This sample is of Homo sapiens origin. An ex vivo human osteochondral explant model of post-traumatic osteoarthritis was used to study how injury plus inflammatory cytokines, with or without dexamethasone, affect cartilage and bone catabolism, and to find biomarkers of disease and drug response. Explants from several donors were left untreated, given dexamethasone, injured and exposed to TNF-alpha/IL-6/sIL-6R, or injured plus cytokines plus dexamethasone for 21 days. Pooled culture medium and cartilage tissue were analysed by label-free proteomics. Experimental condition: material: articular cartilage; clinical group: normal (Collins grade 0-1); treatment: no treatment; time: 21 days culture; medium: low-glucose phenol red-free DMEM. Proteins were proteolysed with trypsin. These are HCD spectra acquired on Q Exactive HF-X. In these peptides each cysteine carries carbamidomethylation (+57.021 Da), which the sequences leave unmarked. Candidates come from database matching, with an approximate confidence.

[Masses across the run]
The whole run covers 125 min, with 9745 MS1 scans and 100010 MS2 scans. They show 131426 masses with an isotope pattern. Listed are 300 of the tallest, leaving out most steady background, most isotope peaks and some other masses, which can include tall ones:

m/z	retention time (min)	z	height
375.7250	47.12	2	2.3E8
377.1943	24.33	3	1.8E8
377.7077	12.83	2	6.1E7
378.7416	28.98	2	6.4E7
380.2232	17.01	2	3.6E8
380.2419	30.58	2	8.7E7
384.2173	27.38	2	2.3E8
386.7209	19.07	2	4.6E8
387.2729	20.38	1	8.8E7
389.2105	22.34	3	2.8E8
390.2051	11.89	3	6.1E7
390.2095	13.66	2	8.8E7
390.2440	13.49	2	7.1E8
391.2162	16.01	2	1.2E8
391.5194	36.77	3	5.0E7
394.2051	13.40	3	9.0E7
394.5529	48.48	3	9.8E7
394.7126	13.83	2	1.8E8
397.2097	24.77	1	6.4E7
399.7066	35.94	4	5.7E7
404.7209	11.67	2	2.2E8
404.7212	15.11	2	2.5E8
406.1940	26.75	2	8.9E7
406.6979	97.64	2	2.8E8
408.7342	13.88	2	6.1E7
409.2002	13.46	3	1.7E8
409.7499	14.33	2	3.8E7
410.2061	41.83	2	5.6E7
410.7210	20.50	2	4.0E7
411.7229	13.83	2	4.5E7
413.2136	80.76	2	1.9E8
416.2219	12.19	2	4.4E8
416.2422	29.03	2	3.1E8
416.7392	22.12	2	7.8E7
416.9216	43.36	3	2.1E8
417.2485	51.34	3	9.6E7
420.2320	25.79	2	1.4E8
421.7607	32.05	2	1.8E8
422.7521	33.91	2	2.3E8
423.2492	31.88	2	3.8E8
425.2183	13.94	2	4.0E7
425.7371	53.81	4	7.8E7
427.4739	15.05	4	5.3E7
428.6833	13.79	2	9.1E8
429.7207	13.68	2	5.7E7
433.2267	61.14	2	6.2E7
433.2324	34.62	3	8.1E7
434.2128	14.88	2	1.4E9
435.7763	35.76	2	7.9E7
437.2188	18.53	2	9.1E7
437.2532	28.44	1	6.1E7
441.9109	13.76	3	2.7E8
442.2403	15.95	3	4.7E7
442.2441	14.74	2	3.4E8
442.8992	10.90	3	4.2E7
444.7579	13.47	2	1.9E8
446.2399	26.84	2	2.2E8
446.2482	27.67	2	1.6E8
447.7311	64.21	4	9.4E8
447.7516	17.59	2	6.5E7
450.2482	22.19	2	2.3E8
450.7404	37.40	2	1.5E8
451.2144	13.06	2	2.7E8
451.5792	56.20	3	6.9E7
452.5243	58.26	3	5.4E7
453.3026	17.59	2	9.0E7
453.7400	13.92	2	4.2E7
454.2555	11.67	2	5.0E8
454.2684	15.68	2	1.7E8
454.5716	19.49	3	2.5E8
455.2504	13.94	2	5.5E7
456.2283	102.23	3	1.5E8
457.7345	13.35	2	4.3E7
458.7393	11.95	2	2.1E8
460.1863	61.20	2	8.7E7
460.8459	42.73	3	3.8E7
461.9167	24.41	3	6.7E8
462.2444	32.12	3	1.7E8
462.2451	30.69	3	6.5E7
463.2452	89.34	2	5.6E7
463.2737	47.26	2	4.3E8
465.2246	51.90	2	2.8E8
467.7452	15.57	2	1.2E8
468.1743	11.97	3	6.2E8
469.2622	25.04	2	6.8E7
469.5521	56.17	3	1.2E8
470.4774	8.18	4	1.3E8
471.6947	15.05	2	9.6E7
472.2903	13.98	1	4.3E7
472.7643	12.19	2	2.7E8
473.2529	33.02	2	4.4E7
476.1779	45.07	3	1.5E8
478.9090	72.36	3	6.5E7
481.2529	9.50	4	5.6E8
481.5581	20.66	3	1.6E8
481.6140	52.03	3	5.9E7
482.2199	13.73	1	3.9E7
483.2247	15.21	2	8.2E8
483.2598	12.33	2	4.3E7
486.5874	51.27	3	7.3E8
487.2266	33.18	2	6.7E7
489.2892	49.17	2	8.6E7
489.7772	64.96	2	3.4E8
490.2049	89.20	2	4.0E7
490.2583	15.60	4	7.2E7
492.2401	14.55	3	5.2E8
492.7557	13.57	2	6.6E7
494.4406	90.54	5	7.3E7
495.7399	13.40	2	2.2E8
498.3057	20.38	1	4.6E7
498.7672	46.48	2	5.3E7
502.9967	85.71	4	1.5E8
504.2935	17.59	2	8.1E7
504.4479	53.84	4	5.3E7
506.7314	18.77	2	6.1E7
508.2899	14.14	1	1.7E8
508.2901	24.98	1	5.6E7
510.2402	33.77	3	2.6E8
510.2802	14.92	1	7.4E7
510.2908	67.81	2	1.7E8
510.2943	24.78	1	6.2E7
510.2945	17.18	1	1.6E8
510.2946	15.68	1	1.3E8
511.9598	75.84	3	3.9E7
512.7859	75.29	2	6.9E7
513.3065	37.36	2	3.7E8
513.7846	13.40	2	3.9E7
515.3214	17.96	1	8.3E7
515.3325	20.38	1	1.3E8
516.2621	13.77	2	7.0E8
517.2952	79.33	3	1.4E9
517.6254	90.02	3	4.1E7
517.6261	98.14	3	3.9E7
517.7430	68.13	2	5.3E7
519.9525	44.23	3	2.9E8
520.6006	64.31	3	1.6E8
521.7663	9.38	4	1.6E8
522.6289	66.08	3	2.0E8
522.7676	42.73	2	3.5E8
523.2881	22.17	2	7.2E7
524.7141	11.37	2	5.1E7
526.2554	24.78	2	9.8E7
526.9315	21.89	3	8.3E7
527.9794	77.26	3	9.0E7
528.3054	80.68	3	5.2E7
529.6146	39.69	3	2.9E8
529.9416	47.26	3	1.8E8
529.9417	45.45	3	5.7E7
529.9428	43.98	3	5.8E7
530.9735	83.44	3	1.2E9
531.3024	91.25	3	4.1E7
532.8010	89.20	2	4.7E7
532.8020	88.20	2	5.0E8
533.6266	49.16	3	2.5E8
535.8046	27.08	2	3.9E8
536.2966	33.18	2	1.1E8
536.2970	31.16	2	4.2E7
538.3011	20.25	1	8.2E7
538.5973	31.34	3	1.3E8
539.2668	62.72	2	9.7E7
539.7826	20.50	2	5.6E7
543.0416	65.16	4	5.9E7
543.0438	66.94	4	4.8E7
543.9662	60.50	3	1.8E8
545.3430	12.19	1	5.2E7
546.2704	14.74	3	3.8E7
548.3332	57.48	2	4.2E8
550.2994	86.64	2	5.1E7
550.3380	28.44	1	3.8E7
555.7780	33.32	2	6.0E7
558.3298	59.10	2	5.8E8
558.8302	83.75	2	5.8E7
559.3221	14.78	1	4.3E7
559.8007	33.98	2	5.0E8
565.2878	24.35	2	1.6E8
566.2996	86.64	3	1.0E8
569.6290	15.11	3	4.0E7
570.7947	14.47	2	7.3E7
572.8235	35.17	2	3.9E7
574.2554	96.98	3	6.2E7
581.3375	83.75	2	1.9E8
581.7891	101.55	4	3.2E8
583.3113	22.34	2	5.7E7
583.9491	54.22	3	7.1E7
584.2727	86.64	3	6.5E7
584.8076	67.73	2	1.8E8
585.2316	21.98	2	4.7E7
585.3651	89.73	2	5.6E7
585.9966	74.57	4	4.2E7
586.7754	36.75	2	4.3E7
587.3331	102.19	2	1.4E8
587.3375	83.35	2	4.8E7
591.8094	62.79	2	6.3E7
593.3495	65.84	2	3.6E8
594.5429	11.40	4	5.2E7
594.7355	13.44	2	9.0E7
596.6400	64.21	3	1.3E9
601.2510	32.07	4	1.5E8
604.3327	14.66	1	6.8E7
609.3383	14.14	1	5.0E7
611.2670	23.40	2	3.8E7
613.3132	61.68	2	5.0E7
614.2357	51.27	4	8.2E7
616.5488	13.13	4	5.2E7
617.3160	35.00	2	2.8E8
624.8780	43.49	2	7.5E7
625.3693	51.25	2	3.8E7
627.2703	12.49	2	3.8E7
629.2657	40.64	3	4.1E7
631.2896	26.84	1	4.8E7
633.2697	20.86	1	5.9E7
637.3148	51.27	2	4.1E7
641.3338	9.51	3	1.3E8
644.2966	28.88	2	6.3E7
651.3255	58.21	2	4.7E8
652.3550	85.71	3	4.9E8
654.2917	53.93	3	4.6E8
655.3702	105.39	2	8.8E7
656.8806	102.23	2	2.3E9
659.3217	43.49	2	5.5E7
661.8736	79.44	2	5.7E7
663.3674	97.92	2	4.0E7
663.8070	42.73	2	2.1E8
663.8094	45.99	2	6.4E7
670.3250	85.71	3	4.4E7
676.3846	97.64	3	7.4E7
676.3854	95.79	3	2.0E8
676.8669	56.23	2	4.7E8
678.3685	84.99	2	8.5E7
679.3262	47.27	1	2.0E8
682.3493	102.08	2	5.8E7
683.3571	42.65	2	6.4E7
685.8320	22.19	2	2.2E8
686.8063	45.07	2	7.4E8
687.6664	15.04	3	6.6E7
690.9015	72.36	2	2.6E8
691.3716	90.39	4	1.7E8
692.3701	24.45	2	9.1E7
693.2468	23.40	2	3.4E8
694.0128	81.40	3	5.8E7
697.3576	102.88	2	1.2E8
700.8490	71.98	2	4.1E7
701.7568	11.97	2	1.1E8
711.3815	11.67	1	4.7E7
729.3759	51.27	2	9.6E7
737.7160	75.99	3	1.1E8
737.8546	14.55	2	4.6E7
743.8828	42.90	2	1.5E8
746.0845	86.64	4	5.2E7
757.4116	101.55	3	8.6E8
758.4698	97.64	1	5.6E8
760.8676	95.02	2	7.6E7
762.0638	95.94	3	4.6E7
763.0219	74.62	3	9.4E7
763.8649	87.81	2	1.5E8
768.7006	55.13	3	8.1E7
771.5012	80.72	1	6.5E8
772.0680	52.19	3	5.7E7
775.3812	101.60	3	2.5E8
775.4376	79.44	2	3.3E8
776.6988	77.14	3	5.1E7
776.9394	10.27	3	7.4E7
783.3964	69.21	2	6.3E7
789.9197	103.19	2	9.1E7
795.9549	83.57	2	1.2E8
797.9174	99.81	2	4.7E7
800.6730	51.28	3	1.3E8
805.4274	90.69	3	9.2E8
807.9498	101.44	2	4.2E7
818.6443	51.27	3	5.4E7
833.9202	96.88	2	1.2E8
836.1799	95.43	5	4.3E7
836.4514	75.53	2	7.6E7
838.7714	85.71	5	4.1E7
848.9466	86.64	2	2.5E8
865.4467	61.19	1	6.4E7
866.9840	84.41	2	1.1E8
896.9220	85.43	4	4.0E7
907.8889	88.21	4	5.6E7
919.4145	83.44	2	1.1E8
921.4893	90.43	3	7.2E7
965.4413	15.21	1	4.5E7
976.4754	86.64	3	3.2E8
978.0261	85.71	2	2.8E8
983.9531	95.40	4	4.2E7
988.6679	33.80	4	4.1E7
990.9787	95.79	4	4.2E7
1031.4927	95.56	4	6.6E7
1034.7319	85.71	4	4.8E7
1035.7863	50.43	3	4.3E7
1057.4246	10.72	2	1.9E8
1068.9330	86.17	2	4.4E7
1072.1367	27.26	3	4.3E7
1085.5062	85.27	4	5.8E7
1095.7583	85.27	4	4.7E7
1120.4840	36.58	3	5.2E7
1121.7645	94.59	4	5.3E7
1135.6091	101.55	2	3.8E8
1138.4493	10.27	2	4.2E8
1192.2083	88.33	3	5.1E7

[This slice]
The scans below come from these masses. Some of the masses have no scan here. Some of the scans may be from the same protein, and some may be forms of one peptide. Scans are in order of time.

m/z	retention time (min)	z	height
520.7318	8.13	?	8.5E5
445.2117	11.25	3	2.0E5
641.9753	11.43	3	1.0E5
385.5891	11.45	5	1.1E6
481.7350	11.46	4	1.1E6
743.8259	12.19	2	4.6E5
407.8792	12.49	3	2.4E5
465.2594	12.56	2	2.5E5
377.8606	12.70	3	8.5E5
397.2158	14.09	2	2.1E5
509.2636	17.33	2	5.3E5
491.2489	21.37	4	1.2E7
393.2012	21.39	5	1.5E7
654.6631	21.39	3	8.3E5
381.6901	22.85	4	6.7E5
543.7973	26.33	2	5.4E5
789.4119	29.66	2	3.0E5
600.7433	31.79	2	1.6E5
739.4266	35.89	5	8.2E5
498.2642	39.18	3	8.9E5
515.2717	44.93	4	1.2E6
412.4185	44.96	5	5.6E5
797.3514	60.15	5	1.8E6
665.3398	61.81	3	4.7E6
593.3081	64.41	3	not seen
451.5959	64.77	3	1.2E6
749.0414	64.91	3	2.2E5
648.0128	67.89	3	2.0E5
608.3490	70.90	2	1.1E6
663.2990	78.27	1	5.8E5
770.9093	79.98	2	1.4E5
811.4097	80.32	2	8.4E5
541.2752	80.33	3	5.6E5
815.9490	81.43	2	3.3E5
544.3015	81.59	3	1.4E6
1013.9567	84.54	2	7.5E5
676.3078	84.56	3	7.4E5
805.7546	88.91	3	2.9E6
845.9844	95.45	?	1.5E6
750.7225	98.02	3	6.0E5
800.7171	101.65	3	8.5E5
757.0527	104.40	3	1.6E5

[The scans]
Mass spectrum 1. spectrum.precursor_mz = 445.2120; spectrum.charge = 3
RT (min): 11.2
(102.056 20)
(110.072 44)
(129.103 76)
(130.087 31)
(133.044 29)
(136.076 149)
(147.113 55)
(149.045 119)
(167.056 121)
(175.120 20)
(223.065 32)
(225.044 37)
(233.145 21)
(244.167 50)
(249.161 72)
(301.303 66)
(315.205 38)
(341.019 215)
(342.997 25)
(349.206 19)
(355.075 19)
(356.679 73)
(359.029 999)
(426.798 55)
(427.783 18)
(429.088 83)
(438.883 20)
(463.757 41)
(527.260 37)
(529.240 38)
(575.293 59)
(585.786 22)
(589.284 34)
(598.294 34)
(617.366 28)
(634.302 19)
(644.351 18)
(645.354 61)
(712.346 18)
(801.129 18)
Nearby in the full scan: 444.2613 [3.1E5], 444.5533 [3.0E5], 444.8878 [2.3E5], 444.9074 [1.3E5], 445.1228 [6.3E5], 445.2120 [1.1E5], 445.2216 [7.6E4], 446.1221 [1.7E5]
Likeliest peptide: YIDTEHGGSQAR
Posterior probability: 90%
Fragment matches: 102.056 imm. E | 110.072 imm. H | 136.076 imm. Y | 175.120 y1 | 249.161 a2 | 356.679 y7^2+ | 529.240 y10^2+ | 575.293 y6 | 585.786 y11^2+ | 712.346 y7

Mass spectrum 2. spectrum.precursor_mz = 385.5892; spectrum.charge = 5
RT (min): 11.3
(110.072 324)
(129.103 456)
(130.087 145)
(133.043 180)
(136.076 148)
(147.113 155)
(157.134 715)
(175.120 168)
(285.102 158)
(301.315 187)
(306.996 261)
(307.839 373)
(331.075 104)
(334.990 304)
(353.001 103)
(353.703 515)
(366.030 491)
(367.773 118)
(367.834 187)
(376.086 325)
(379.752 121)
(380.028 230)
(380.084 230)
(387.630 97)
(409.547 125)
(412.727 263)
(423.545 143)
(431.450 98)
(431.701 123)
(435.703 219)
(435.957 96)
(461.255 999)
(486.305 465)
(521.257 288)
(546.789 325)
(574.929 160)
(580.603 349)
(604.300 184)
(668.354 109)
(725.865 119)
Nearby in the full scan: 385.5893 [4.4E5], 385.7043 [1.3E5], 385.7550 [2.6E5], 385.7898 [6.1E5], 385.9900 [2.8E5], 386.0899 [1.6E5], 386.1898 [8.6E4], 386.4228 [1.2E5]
Likeliest peptide: AICEN(+0.98)KN(+0.98)GNPHRENLR
Posterior probability: 95%
Fragment matches: 110.072 imm. H | 133.043 imm. C(cam) | 157.134 a2 | 175.120 y1 | 307.839 y7^3+ | 412.727 y6^2+ | 461.255 y7^2+ | 546.789 y9^2+ | 580.603 y14^3+ | 604.300 y10^2+ | 668.354 y11^2+ | 725.865 y12^2+

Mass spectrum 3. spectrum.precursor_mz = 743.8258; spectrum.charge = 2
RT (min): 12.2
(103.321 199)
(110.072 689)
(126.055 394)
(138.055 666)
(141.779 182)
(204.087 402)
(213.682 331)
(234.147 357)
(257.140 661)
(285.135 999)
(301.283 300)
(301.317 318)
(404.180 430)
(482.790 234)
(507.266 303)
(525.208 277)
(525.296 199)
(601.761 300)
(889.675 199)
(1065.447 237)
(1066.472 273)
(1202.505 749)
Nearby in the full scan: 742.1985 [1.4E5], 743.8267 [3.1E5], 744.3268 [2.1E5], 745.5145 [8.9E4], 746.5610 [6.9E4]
Likeliest peptide: HFHEANEDCISK
Posterior probability: 90%
Fragment matches: 110.072 imm. H | 234.147 y2 | 257.140 a2 | 285.135 b2 | 404.180 b3-H2O | 507.266 y4 | 601.761 y10^2+ | 1065.447 y9 | 1202.505 y10

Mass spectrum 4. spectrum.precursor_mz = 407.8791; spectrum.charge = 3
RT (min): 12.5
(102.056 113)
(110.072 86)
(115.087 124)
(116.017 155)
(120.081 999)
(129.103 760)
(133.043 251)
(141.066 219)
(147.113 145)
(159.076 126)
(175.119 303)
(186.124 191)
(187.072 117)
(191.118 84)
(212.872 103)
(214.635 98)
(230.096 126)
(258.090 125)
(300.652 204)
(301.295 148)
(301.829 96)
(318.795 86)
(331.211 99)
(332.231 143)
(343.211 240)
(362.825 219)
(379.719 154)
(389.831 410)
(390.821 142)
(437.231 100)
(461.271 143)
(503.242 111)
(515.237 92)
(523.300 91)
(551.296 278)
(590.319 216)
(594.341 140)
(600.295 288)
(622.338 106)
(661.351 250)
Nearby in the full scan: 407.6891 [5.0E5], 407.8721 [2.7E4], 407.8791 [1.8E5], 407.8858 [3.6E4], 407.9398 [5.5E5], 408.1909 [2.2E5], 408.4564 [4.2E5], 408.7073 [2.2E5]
Likeliest peptide: REPPAAPCPAR
Posterior probability: 99%
Fragment matches: 102.056 imm. E | 133.043 imm. C(cam) | 175.119 y1 | 300.652 y5^2+ | 343.211 y3 | 503.242 y4 | 523.300 a5 | 551.296 b5 | 594.341 a6 | 600.295 y5 | 622.338 b6

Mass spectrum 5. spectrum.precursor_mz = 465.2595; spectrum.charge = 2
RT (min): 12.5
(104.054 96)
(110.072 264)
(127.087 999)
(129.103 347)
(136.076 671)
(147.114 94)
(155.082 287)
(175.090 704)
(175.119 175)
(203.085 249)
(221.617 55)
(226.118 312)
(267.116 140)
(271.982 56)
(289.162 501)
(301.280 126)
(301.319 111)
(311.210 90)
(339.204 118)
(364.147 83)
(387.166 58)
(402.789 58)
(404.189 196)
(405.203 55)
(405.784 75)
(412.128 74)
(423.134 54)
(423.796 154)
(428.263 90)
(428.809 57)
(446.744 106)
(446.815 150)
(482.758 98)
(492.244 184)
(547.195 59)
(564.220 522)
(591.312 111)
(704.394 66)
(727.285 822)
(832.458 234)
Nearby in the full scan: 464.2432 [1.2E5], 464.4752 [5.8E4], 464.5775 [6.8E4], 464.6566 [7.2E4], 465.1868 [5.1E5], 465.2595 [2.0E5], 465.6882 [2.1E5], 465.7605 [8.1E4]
Likeliest peptide: PGALVSSGNK
Posterior probability: 99%
Fragment matches: 127.087 a2 | 129.103 y1-H2O | 147.114 y1 | 155.082 b2 | 226.118 b3 | 311.210 a4 | 339.204 b4 | 405.203 y4 | 492.244 y5 | 591.312 y6 | 704.394 y7 | 832.458 y9

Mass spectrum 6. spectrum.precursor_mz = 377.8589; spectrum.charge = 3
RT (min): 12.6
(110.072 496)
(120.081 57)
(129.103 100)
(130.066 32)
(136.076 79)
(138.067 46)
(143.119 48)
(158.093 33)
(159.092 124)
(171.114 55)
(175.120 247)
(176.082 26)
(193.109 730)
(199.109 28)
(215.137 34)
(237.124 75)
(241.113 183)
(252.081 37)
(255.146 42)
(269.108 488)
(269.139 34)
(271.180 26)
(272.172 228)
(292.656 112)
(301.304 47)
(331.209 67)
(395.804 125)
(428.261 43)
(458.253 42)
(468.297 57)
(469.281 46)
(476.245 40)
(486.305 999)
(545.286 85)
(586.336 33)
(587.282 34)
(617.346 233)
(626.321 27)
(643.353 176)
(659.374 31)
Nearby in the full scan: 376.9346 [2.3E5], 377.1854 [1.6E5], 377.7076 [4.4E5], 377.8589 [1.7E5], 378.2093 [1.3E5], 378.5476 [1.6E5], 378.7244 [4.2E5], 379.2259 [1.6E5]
Likeliest peptide: KGESGQSWPR
Posterior probability: 85%
Fragment matches: 158.093 y1-NH3 | 159.092 imm. W | 175.120 y1 | 255.146 y2-NH3 | 272.172 y2 | 458.253 y3 | 545.286 y4 | 587.282 b6

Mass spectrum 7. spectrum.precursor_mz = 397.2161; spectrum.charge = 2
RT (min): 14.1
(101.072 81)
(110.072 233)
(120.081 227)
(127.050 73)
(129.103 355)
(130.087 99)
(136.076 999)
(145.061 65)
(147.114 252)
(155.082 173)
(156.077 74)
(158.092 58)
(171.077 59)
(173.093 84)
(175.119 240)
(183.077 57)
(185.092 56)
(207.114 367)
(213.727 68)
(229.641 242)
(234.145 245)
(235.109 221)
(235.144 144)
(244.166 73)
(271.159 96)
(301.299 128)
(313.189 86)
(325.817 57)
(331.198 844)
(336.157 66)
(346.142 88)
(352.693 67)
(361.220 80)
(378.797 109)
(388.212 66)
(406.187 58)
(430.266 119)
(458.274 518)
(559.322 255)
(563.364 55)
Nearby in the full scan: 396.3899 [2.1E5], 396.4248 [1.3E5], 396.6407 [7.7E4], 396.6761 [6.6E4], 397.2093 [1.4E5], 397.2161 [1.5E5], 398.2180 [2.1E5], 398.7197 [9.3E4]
Likeliest peptide: AYTPVSR
Posterior probability: 85%
Fragment matches: 136.076 imm. Y | 158.092 y1-NH3 | 175.119 y1 | 207.114 a2 | 229.641 y4^2+ | 235.109 b2 | 271.159 y5-H2O^2+ | 336.157 b3 | 352.693 y6-H2O^2+ | 361.220 y3 | 388.212 p-H2O^2+ | 458.274 y4 | 559.322 y5

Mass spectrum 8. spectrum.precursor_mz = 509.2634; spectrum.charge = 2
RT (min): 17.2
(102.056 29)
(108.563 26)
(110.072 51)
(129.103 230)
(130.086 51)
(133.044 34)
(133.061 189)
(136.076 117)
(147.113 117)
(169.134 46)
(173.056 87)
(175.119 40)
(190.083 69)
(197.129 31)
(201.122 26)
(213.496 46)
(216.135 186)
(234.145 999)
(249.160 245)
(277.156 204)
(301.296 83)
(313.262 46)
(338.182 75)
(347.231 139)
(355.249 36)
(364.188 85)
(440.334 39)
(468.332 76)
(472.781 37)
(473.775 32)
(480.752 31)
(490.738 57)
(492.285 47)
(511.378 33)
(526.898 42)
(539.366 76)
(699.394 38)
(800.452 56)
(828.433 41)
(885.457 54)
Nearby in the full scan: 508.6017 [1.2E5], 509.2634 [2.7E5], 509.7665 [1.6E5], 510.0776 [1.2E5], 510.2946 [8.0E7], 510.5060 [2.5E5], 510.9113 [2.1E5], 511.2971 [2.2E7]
Likeliest peptide: RVVIACEGN
Posterior probability: 99%
Fragment matches: 102.056 imm. E | 133.044 imm. C(cam) | 133.061 y1 | 173.056 y2-NH3 | 190.083 y2 | 355.249 b3 | 440.334 a4 | 468.332 b4 | 539.366 b5 | 699.394 b6 | 828.433 b7 | 885.457 b8

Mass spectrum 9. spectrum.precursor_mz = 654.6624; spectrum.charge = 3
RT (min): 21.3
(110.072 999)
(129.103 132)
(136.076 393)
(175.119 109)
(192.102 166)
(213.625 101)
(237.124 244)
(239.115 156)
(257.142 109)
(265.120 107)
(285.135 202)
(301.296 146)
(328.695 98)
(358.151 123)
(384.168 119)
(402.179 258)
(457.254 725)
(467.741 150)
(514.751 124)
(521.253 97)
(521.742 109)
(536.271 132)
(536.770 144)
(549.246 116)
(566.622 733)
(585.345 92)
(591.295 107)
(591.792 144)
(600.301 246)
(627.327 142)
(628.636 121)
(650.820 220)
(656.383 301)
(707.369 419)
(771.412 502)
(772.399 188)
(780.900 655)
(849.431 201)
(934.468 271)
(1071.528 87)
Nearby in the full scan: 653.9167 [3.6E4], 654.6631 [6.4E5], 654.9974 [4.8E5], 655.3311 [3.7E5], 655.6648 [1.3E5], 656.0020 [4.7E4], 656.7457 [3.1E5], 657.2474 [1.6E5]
Likeliest peptide: YTHFLTQHYDAKPQGR
Posterior probability: 99%
Fragment matches: 110.072 imm. H | 136.076 imm. Y | 175.119 y1 | 237.124 a2 | 239.115 internal TH | 257.142 internal HF-CO | 265.120 b2 | 285.135 internal HF | 328.695 y6^2+ | 384.168 b3-H2O | 402.179 b3 | 457.254 y4 | 467.741 y8^2+ | 514.751 b8^2+ | 521.253 a4 | 536.271 y9^2+ | 536.770 y9^2+ isotope | 549.246 b4 | 566.622 y14^3+ | 585.345 y5 | 591.295 y10-H2O^2+ | 591.792 y10-NH3^2+ | 600.301 y10^2+ | 650.820 y11^2+ | 656.383 y6 | 707.369 y12^2+ | 771.412 y7 | 772.399 y13-NH3^2+ | 780.900 y13^2+ | 849.431 y14^2+ | 934.468 y8 | 1071.528 y9

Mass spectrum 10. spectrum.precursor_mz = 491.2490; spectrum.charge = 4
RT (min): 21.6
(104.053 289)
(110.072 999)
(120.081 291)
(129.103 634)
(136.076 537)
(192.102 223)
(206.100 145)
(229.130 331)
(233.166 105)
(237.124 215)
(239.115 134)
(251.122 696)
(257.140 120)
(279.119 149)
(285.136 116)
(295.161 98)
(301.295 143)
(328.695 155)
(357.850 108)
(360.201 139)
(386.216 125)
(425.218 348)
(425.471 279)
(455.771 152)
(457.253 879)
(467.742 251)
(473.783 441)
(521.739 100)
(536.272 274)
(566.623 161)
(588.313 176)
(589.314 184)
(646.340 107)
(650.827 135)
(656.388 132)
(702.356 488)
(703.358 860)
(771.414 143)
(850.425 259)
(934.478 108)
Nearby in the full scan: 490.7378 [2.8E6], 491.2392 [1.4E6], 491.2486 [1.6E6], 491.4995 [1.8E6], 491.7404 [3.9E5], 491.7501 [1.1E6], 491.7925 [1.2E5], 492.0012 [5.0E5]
The same neutral mass as scan 9, in a different charge state and at about the same time. Shared peaks include scan 9's y6, y6^2+, y7, y8, y8^2+, y9^2+, y11^2+ and y14^3+.
Likeliest peptide: YTHFLTQHYDAKPQGR
Posterior probability: 99%
Fragment matches: 110.072 imm. H | 120.081 imm. F | 136.076 imm. Y | 229.130 y4^2+ | 237.124 a2 | 239.115 internal TH | 257.140 internal HF-CO | 285.136 internal HF | 328.695 y6^2+ | 357.850 y9^3+ | 360.201 y3 | 425.218 y14^4+ | 425.471 y14^4+ isotope | 457.253 y4 | 467.742 y8^2+ | 536.272 y9^2+ | 566.623 y14^3+ | 650.827 y11^2+ | 656.388 y6 | 771.414 y7 | 934.478 y8

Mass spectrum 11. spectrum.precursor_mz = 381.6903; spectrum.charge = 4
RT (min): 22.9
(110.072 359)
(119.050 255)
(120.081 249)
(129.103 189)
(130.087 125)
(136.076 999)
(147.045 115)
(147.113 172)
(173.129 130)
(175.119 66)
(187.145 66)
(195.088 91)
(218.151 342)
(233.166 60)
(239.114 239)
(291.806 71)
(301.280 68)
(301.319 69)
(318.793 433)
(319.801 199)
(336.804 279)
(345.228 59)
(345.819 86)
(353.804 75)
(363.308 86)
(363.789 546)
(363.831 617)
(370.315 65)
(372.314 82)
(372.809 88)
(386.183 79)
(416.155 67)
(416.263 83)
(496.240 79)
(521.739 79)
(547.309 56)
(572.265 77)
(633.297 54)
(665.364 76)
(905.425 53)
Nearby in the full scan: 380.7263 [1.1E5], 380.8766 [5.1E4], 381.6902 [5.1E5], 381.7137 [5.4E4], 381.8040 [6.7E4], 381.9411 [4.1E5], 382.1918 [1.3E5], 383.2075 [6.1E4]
Relative to scan 9, this peptide measures about 438.23 Da lighter. Shifted by that mass: scan 9's y5 to 147.113 (y1 here), y6 to 218.151 (y2 here), y8 to 496.240 (y4 here), y9 to 633.297 (y5 here).
Likeliest peptide: YTHFLTQHYDAK
Posterior probability: 85%
Fragment matches: 110.072 imm. H | 120.081 imm. F | 129.103 y1-H2O | 130.087 y1-NH3 | 136.076 imm. Y | 147.113 y1 | 218.151 y2 | 386.183 internal THF | 416.155 internal HYD | 496.240 y4 | 633.297 y5

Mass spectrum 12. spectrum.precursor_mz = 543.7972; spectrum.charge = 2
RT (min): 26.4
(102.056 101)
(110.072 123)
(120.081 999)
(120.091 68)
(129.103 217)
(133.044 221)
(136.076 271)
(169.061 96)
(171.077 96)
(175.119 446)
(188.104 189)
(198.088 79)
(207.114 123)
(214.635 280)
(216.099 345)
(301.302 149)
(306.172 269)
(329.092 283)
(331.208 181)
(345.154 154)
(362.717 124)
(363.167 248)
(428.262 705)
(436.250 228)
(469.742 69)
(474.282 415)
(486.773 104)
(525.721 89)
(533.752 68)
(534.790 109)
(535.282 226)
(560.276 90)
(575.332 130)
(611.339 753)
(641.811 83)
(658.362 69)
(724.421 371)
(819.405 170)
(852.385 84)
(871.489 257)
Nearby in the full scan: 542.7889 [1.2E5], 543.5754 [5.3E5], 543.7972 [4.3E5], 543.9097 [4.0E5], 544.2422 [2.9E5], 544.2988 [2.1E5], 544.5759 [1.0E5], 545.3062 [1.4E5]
Likeliest peptide: NTFIHGNKR
Posterior probability: 99%
Fragment matches: 110.072 imm. H | 120.081 imm. F | 175.119 y1 | 188.104 a2 | 198.088 b2-H2O | 216.099 b2 | 306.172 y5^2+ | 345.154 b3-H2O | 362.717 y6^2+ | 363.167 b3 | 436.250 y7^2+ | 474.282 y4 | 486.773 y8^2+ | 534.790 p-H2O^2+ | 535.282 p-NH3^2+ | 611.339 y5 | 724.421 y6 | 871.489 y7

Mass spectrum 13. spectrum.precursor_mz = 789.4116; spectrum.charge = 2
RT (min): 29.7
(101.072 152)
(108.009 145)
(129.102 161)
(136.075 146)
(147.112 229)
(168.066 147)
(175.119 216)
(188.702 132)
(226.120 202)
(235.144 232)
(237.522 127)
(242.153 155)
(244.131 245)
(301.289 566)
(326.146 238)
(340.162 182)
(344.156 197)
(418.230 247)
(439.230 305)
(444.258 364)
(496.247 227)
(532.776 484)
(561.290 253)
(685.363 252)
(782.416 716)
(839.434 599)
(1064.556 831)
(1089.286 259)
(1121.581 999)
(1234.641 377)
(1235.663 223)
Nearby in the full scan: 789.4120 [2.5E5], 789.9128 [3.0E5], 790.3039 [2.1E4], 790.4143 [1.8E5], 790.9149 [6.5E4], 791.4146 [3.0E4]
Likeliest peptide: GSAGALGPQGPP(+15.99)GAP(+15.99)GVR
Posterior probability: 40%
Fragment matches: 101.072 imm. Q | 175.119 y1 | 226.120 internal PQ | 242.153 internal GAL | 326.146 b5-H2O | 340.162 internal GPQG | 344.156 b5 | 439.230 b6-H2O | 444.258 y4 | 496.247 b7-H2O | 532.776 y11^2+ | 561.290 y12^2+ | 685.363 y7 | 782.416 y8 | 839.434 y9 | 1064.556 y11 | 1121.581 y12 | 1234.641 y13

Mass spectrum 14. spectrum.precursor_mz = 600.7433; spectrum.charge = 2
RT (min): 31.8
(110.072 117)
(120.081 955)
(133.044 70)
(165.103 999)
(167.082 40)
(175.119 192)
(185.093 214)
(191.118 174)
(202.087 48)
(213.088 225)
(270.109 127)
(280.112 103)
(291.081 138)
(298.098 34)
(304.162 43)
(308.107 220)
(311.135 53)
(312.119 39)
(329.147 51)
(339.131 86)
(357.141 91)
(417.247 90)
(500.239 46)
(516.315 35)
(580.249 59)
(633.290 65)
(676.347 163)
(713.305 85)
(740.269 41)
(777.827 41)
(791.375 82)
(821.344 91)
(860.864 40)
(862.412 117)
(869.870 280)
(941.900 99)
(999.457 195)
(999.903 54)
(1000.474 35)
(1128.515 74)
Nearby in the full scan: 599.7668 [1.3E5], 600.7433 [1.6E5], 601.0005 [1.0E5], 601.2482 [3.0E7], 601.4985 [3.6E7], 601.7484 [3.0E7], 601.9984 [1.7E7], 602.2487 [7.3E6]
Likeliest peptide: ELSMCEM(+15.99)ER
Posterior probability: 70%
Fragment matches: 133.044 imm. C(cam) | 175.119 y1 | 304.162 y2 | 580.249 y4 | 740.269 y5
Likely also present: FCPDGSPSECHEHADCVLER/4 at m/z 601.25, with 308.107 b2 | 417.247 y3 | 516.315 y4 | 676.347 y5 | 791.375 y6 | 862.412 y7 | 1128.515 y9

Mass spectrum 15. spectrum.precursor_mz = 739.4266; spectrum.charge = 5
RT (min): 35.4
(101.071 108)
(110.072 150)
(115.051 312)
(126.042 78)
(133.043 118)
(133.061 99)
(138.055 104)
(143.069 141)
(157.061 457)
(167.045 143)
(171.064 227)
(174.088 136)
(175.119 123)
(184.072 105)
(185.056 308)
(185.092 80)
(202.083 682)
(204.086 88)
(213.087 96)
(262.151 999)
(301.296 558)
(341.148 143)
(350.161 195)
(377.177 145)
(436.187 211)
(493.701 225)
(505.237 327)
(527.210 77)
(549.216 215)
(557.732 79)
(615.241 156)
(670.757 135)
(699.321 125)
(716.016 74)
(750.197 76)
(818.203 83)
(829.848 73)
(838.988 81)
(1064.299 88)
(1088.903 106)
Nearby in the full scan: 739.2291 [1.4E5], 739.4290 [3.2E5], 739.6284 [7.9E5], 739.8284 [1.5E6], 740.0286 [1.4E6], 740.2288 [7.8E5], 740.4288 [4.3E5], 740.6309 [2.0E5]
Likeliest peptide: no confident match

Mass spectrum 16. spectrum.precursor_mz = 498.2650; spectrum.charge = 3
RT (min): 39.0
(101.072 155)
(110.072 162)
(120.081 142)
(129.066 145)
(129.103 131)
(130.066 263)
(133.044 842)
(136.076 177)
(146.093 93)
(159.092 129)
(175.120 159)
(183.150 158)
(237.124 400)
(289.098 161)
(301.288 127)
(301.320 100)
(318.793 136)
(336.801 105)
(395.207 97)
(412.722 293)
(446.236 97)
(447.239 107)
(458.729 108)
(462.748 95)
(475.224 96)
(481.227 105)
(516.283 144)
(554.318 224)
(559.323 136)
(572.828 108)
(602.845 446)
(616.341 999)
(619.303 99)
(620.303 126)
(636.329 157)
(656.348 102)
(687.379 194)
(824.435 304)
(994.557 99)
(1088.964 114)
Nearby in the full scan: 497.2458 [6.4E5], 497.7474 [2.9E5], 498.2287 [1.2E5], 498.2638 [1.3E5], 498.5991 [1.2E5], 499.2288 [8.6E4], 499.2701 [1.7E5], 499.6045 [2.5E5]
Likeliest peptide: GACPLGLHQLSSPR
Posterior probability: 99%
Fragment matches: 101.072 a2 | 110.072 imm. H | 129.066 b2 | 133.044 imm. C(cam) | 175.120 y1 | 289.098 b3 | 412.722 y7^2+ | 446.236 y4 | 458.729 b9-H2O^2+ | 481.227 b5-H2O | 554.318 y10^2+ | 559.323 y5 | 602.845 y11^2+ | 687.379 y6 | 824.435 y7 | 994.557 y9

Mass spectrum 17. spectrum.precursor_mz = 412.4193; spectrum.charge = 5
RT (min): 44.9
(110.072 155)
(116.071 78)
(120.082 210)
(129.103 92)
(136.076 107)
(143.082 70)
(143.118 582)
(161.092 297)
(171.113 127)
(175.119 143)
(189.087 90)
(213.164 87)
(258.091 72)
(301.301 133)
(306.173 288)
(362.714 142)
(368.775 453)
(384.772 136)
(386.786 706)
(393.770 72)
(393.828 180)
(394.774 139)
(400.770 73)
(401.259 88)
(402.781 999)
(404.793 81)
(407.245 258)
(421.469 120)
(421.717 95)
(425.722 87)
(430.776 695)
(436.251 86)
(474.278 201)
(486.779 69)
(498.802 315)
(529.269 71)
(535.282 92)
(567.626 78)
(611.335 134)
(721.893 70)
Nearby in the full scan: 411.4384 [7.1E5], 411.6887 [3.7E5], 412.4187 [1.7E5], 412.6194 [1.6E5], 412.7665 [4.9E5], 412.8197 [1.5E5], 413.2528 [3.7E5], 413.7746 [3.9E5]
Compared with scan 12, this peptide measures about 971.48 Da heavier. Recurring here: that scan's y1, y4, y5, y5^2+, y6^2+, y7^2+ and y8^2+.
Likeliest peptide: GLTSPCKDINTFIHGNKR
Posterior probability: 90%
Fragment matches: 110.072 imm. H | 120.082 imm. F | 143.118 a2 | 171.113 b2 | 175.119 y1 | 306.173 y5^2+ | 362.714 y6^2+ | 436.251 y7^2+ | 474.278 y4 | 486.779 y8^2+ | 535.282 y9-NH3^2+ | 611.335 y5 | 721.893 y12^2+

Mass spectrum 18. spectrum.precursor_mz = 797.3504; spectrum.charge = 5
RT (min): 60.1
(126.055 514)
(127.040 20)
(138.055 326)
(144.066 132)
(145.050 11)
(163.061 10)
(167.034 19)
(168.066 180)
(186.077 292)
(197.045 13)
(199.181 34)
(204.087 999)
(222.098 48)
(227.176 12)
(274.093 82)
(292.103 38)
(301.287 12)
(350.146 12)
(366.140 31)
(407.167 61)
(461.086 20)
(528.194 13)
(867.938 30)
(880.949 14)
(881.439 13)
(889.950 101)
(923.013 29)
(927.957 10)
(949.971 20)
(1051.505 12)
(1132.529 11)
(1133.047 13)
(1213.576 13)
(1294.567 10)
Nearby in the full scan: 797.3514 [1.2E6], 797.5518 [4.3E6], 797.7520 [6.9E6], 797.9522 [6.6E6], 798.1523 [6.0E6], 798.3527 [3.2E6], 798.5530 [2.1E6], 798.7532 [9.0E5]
Likeliest peptide: none found

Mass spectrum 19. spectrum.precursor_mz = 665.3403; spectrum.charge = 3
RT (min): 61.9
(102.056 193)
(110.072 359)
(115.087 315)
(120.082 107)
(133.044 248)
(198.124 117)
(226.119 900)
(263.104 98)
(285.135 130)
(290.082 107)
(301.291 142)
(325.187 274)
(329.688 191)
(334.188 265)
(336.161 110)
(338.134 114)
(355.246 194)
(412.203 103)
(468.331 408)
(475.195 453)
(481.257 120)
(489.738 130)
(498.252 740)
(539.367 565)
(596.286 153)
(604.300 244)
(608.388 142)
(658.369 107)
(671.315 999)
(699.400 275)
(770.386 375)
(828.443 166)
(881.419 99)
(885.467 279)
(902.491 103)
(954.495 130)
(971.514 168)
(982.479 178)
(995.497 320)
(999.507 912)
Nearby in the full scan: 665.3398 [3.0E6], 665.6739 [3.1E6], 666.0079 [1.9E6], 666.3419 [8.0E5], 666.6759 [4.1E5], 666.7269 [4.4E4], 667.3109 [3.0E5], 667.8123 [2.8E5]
Compared with scan 8, this peptide measures about 976.49 Da heavier. The peaks in common include scan 8's b3, b4, b5, b6, b7 and b8.
Likeliest peptide: RVVIACEGNPQVPVHFDG
Posterior probability: 99%
Fragment matches: 102.056 imm. E | 110.072 imm. H | 120.082 imm. F | 133.044 imm. C(cam) | 198.124 internal PQ-CO | 226.119 internal PQ | 263.104 internal FD | 285.135 internal HF | 290.082 internal CE | 325.187 internal PQV | 334.188 internal PVH | 336.161 y6^2+ | 338.134 y3 | 355.246 b3 | 468.331 b4 | 475.195 y4 | 481.257 internal PVHF | 489.738 y9-NH3^2+ | 498.252 y9^2+ | 539.367 b5 | 596.286 internal PVHFD | 604.300 b11-NH3^2+ | 658.369 internal PQVPVH | 671.315 y6 | 699.400 b6 | 770.386 y7 | 828.443 b7 | 881.419 y8-NH3 | 885.467 b8 | 971.514 a9 | 982.479 b9-NH3 | 995.497 y9 | 999.507 b9

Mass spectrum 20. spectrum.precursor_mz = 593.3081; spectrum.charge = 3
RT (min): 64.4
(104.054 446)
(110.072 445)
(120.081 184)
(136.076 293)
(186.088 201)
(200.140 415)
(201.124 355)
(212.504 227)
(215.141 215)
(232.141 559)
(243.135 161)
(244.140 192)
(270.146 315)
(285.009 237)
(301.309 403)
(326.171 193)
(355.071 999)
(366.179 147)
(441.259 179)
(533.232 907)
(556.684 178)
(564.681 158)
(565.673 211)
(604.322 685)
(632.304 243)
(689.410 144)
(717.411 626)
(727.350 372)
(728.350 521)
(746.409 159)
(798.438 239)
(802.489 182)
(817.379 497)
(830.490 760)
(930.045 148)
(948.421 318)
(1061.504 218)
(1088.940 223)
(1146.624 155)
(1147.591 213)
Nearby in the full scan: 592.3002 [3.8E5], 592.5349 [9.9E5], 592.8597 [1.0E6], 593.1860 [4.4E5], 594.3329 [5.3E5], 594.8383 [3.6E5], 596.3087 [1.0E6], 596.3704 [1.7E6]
Likeliest peptide: RGLNYIIMGQVGEDGR
Posterior probability: 99%
Fragment matches: 104.054 imm. M | 136.076 imm. Y | 186.088 internal GQ | 232.141 y2 | 441.259 b4 | 533.232 y5 | 604.322 b5 | 632.304 y6 | 689.410 a6 | 717.411 b6 | 817.379 y8 | 830.490 b7 | 948.421 y9 | 1061.504 y10 | 1146.624 b10

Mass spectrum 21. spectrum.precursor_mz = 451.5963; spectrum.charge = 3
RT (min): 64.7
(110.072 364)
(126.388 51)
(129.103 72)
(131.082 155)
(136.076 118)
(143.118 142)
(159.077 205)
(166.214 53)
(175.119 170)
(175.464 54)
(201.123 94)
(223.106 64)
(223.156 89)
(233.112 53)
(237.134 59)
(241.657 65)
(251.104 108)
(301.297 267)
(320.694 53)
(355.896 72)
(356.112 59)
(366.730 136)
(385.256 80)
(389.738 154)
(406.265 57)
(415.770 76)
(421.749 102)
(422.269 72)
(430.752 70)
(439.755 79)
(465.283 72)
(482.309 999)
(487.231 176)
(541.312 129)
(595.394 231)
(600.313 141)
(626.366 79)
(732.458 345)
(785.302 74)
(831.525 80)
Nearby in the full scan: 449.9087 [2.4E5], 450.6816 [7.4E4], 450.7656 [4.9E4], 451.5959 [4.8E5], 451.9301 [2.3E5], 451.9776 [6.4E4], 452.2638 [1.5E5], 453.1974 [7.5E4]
Likeliest peptide: TGISYVHIPPLR
Posterior probability: 99%
Fragment matches: 110.072 imm. H | 131.082 a2 | 136.076 imm. Y | 159.077 b2 | 175.119 y1 | 201.123 internal IS | 223.106 internal SY-CO | 237.134 internal VH | 241.657 y4^2+ | 251.104 internal SY | 366.730 y6^2+ | 385.256 y3 | 465.283 y4-NH3 | 482.309 y4 | 487.231 internal SYVH | 541.312 y9^2+ | 595.394 y5 | 626.366 y11^2+ | 732.458 y6 | 831.525 y7

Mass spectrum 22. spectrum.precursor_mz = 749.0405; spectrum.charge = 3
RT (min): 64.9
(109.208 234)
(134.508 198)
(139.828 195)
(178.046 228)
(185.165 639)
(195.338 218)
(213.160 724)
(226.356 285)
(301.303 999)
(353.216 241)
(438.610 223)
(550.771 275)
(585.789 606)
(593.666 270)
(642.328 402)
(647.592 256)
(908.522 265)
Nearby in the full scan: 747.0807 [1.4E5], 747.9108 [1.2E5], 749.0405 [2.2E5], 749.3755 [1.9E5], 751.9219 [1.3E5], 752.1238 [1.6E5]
Likeliest peptide: LVVECVM(+15.99)NNVTCTRIYEK picked at isotope +1
Posterior probability: 40%
Fragment matches: 185.165 a2 | 213.160 b2 | 642.328 y10^2+

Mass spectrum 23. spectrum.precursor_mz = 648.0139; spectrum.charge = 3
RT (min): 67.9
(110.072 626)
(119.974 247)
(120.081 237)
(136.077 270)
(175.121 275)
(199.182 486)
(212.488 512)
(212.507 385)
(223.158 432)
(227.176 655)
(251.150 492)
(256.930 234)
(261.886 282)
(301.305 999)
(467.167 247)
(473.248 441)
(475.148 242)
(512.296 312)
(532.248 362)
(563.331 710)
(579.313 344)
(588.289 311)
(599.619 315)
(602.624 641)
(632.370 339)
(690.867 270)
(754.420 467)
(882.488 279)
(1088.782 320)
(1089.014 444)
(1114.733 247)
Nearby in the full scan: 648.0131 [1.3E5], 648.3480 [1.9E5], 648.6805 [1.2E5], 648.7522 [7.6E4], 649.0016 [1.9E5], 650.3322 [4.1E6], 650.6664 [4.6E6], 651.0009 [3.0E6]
Likeliest peptide: HLLQAPVDDAQEILHSR
Posterior probability: 90%
Fragment matches: 110.072 imm. H | 175.121 y1 | 223.158 a2 | 251.150 b2 | 512.296 y4 | 563.331 b5 | 754.420 y6 | 882.488 y7

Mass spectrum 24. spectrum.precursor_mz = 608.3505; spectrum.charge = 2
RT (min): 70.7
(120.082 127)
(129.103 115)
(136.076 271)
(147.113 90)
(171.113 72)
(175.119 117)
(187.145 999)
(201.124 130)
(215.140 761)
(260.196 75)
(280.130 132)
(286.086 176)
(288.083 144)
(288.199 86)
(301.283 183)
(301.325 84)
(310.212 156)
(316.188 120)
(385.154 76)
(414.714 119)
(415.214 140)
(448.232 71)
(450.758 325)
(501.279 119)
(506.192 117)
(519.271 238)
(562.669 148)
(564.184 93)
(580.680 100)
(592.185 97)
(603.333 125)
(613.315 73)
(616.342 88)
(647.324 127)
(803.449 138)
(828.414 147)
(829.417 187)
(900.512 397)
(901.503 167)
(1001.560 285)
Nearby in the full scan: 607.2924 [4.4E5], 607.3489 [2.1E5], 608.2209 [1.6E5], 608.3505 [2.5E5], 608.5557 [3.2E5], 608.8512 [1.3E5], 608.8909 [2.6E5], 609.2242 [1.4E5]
Likeliest peptide: TITPSLVDELK
Posterior probability: 99%
Fragment matches: 129.103 y1-H2O | 147.113 y1 | 187.145 a2 | 201.124 internal SL | 215.140 b2 | 260.196 y2 | 316.188 b3 | 450.758 y8^2+ | 501.279 y9^2+ | 603.333 y5 | 803.449 y7 | 900.512 y8 | 1001.560 y9

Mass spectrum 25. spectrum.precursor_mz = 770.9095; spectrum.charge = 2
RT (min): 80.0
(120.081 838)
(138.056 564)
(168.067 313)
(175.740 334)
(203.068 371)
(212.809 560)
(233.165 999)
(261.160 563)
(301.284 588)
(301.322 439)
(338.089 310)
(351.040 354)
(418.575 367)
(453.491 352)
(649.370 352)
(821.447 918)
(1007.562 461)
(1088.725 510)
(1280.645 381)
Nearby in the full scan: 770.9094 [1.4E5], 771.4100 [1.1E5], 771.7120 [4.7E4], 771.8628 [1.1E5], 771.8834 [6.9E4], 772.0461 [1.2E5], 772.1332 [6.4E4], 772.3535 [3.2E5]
Likeliest peptide: FLSDASVTAGGFQIK
Posterior probability: 90%
Fragment matches: 120.081 imm. F | 203.068 internal SD | 233.165 a2 | 261.160 b2 | 649.370 y6 | 821.447 y8 | 1007.562 y10 | 1280.645 y13

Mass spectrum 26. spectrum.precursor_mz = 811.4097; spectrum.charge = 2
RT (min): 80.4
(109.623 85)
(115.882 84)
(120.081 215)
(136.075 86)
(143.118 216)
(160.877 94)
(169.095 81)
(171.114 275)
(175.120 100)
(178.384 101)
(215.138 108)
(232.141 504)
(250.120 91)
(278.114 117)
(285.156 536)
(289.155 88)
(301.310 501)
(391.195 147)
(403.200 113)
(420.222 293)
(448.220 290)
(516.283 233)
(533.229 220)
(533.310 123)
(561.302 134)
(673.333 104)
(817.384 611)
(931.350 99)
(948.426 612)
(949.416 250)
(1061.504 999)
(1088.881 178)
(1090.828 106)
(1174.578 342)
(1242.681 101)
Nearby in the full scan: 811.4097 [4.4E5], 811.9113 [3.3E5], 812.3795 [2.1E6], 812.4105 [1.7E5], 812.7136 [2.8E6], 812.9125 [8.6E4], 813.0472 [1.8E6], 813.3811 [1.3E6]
Against scan 20, this peptide measures about 156.10 Da lighter. The peaks in common include scan 20's y2, y5, y8, y9 and y10. Moved by the same mass: scan 20's b4 to 285.156 (b3 here), b5 to 448.220 (b4 here), b6 to 561.302 (b5 here).
Likeliest peptide: GLNYIIMGQVGEDGR
Posterior probability: 99%
Fragment matches: 136.075 imm. Y | 143.118 a2 | 171.114 b2 | 175.120 y1 | 232.141 y2 | 250.120 internal NY-CO | 278.114 internal NY | 285.156 b3 | 391.195 internal LNY | 420.222 a4 | 448.220 b4 | 533.229 y5 | 533.310 a5 | 561.302 b5 | 817.384 y8 | 948.426 y9 | 1061.504 y10 | 1174.578 y11

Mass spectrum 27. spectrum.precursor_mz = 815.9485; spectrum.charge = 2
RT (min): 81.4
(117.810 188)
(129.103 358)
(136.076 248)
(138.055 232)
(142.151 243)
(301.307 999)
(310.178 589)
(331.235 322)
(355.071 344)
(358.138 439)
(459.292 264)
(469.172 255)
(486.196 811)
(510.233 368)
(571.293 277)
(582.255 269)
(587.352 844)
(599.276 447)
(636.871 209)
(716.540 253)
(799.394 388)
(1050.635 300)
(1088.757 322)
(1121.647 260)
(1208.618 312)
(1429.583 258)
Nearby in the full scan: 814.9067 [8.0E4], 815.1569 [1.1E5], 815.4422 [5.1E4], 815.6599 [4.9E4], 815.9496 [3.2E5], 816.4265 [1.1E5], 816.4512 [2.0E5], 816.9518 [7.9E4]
Likeliest peptide: DGSLHATVSIINIYK
Posterior probability: 90%
Fragment matches: 129.103 y1-H2O | 136.076 imm. Y | 310.178 y2 | 510.233 b5 | 1050.635 y9 | 1121.647 y10 | 1208.618 b12

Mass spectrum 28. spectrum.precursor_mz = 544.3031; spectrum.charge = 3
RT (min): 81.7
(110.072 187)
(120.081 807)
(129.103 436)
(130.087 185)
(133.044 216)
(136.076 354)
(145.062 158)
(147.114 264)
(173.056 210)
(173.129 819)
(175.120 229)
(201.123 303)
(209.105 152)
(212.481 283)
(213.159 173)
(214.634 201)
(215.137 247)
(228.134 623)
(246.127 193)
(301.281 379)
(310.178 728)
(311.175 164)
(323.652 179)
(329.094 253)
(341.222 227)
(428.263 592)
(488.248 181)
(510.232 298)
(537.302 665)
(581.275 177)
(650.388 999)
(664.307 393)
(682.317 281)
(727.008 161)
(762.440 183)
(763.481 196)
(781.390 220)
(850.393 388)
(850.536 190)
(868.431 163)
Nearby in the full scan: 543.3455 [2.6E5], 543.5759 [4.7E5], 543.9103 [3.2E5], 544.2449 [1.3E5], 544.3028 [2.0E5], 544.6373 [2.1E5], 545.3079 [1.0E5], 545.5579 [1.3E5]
Likeliest peptide: DGSLHATVSIINIYK
Posterior probability: 99%
Fragment matches: 110.072 imm. H | 129.103 y1-H2O | 130.087 y1-NH3 | 136.076 imm. Y | 145.062 a2 | 147.114 y1 | 173.056 b2 | 173.129 internal SL-CO | 201.123 internal SL | 209.105 internal HA | 228.134 internal IN | 310.178 y2 | 341.222 internal IIN | 510.232 b5 | 537.302 y4 | 581.275 b6 | 650.388 y5 | 664.307 b7-H2O | 682.317 b7 | 763.481 y6 | 781.390 b8 | 868.431 b9

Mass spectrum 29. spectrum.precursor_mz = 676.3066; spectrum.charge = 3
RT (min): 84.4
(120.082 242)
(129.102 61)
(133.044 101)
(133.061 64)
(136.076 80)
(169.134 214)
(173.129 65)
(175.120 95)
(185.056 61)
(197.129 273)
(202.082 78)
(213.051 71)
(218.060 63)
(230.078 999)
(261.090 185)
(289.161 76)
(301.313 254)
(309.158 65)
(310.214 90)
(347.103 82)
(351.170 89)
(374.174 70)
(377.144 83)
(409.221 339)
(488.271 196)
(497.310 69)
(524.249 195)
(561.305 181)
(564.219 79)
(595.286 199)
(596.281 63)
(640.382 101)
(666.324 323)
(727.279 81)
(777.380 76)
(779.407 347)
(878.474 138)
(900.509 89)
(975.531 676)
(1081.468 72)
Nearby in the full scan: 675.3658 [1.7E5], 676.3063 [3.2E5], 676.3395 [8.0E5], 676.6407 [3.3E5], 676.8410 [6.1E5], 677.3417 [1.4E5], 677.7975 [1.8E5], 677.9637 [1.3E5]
Likeliest peptide: MELLGCELSGCSEPLGM(+15.99)K
Posterior probability: 90%
Fragment matches: 129.102 y1-H2O | 133.044 imm. C(cam) | 261.090 b2 | 351.170 y3 | 374.174 b3 | 497.310 y5-CH4SO | 561.305 y5 | 777.380 y7 | 1081.468 y10

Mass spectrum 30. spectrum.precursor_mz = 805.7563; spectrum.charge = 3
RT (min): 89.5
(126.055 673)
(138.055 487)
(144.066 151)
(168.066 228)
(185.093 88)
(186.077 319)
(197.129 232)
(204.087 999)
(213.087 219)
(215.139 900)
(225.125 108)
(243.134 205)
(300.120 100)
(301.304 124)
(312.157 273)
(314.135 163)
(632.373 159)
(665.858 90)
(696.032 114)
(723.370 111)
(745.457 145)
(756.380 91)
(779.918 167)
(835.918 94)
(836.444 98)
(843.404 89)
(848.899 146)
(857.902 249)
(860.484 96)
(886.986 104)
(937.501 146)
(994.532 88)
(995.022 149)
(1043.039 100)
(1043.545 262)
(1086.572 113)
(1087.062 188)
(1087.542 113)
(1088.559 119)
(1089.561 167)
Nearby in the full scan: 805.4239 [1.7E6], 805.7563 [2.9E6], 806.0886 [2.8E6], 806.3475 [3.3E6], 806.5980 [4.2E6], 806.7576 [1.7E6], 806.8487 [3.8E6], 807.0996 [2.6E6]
Likeliest peptide: not identified

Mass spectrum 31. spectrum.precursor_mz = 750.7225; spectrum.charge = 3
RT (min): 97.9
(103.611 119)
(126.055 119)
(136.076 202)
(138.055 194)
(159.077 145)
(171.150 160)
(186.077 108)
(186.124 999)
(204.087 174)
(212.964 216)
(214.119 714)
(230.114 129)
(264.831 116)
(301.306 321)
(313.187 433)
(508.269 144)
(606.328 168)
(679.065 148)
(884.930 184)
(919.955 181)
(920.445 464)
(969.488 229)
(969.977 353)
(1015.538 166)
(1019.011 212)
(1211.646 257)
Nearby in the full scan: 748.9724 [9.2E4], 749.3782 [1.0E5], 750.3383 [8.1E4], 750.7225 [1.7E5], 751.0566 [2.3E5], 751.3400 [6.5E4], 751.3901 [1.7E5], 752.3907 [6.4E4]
Likeliest peptide: NVVVACEN(-17.03)GLPVHLDQSIFR
Posterior probability: 35%
Fragment matches: 186.124 a2 | 214.119 b2 | 313.187 b3 | 508.269 y8^2+ | 606.328 y10^2+ | 919.955 y16^2+ | 969.488 y17^2+ | 1015.538 y8 | 1019.011 y18^2+ | 1211.646 y10

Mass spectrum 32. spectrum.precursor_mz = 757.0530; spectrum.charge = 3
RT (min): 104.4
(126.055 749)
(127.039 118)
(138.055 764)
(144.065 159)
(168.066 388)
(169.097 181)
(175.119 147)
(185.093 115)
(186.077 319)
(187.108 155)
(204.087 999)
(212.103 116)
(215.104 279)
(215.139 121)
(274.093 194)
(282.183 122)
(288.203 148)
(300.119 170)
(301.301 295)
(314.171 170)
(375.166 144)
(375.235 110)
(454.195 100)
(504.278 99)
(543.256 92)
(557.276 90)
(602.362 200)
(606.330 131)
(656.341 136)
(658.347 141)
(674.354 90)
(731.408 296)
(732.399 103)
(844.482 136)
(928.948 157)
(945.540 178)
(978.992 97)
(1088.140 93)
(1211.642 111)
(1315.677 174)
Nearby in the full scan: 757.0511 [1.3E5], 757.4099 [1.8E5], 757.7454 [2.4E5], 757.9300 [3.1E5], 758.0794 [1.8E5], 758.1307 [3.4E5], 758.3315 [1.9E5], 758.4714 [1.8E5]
Likeliest peptide: N(+0.98)VVVACEN(+0.98)GLPVHLDQSIFR
Posterior probability: 60%
Fragment matches: 175.119 y1 | 187.108 a2 | 215.104 b2 | 314.171 b3 | 606.330 y10^2+ | 928.948 y16^2+ | 1211.642 y10

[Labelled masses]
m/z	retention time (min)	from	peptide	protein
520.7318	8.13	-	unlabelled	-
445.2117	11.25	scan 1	YIDTEHGGSQAR	SEC23A
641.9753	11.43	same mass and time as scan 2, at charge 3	AICEN(+0.98)KN(+0.98)GNPHRENLR	ANG
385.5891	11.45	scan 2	AICEN(+0.98)KN(+0.98)GNPHRENLR	ANG
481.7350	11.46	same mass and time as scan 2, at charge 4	AICEN(+0.98)KN(+0.98)GNPHRENLR	ANG
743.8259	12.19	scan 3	HFHEANEDCISK	CLEC3A
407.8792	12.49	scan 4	REPPAAPCPAR	HTRA3
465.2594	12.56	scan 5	PGALVSSGNK	PCOLCE2
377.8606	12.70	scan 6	KGESGQSWPR	PTGES3
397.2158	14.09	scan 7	AYTPVSR	IDUA
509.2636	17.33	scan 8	RVVIACEGN	RNASE4
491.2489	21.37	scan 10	YTHFLTQHYDAKPQGR	ANG
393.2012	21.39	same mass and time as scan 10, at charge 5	YTHFLTQHYDAKPQGR	ANG
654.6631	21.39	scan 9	YTHFLTQHYDAKPQGR	ANG
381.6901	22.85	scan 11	YTHFLTQHYDAK	ANG
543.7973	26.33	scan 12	NTFIHGNKR	ANG
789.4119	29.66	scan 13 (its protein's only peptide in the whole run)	GSAGALGPQGPP(+15.99)GAP(+15.99)GVR (only a guess)	COL9A3, if the peptide is right (rests on one peptide)
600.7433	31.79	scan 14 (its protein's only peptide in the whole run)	ELSMCEM(+15.99)ER (uncertain)	UACA, if the peptide is right (rests on one peptide)
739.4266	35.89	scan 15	unlabelled	-
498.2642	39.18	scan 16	GACPLGLHQLSSPR	HTRA3
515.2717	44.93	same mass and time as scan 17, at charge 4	GLTSPCKDINTFIHGNKR	ANG
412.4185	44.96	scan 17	GLTSPCKDINTFIHGNKR	ANG
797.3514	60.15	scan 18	unlabelled	-
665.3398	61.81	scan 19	RVVIACEGNPQVPVHFDG	RNASE4
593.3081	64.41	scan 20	RGLNYIIMGQVGEDGR	PCOLCE2
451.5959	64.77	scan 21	TGISYVHIPPLR	ITIH6
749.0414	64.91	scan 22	LVVECVM(+15.99)NNVTCTRIYEK picked at isotope +1 (only a guess)	FABP5, if the peptide is right
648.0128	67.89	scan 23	HLLQAPVDDAQEILHSR	SEC23A
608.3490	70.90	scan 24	TITPSLVDELK	HTRA3
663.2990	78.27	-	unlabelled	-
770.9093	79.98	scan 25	FLSDASVTAGGFQIK	TNFAIP6
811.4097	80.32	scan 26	GLNYIIMGQVGEDGR	PCOLCE2
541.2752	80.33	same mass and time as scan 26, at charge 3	GLNYIIMGQVGEDGR	PCOLCE2
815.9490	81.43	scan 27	DGSLHATVSIINIYK	PCOLCE2
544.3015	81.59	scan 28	DGSLHATVSIINIYK	PCOLCE2
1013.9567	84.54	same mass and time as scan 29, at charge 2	MELLGCELSGCSEPLGM(+15.99)K	EDIL3
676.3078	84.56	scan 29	MELLGCELSGCSEPLGM(+15.99)K	EDIL3
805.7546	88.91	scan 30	unlabelled	-
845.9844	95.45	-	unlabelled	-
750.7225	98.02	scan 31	NVVVACEN(-17.03)GLPVHLDQSIFR (only a guess)	ANG, if the peptide is right
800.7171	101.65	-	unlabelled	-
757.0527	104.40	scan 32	N(+0.98)VVVACEN(+0.98)GLPVHLDQSIFR (uncertain)	ANG, if the peptide is right

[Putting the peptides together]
- Scans 1 and 23: 2 peptides of Protein transport protein Sec23A (SEC23A, Q15436). These scans cover residues 683-699 and 705-716 of its 765 residues.
- Scans 2, 9, 10, 11, 12 and 17: 5 peptides of Angiogenin (ANG, P03950). These scans cover residues 30-45, 58-75 and 79-94 of its 147 residues. Scans 31 and 32 may belong here too.
- Scans 4, 16 and 24: 3 peptides of Serine protease HTRA3 (HTRA3, P83110). These scans cover residues 18-28, 124-137 and 363-373 of its 453 residues.
- Scans 5, 20, 26, 27 and 28: 4 peptides of Procollagen C-endopeptidase enhancer 2 (PCOLCE2, Q9UKZ9). These scans cover residues 112-121, 329-343 and 372-387 of its 415 residues.
- Scans 8 and 19: 2 peptides of Ribonuclease 4 (RNASE4, P34096). These scans cover residues 130-147 of its 147 residues.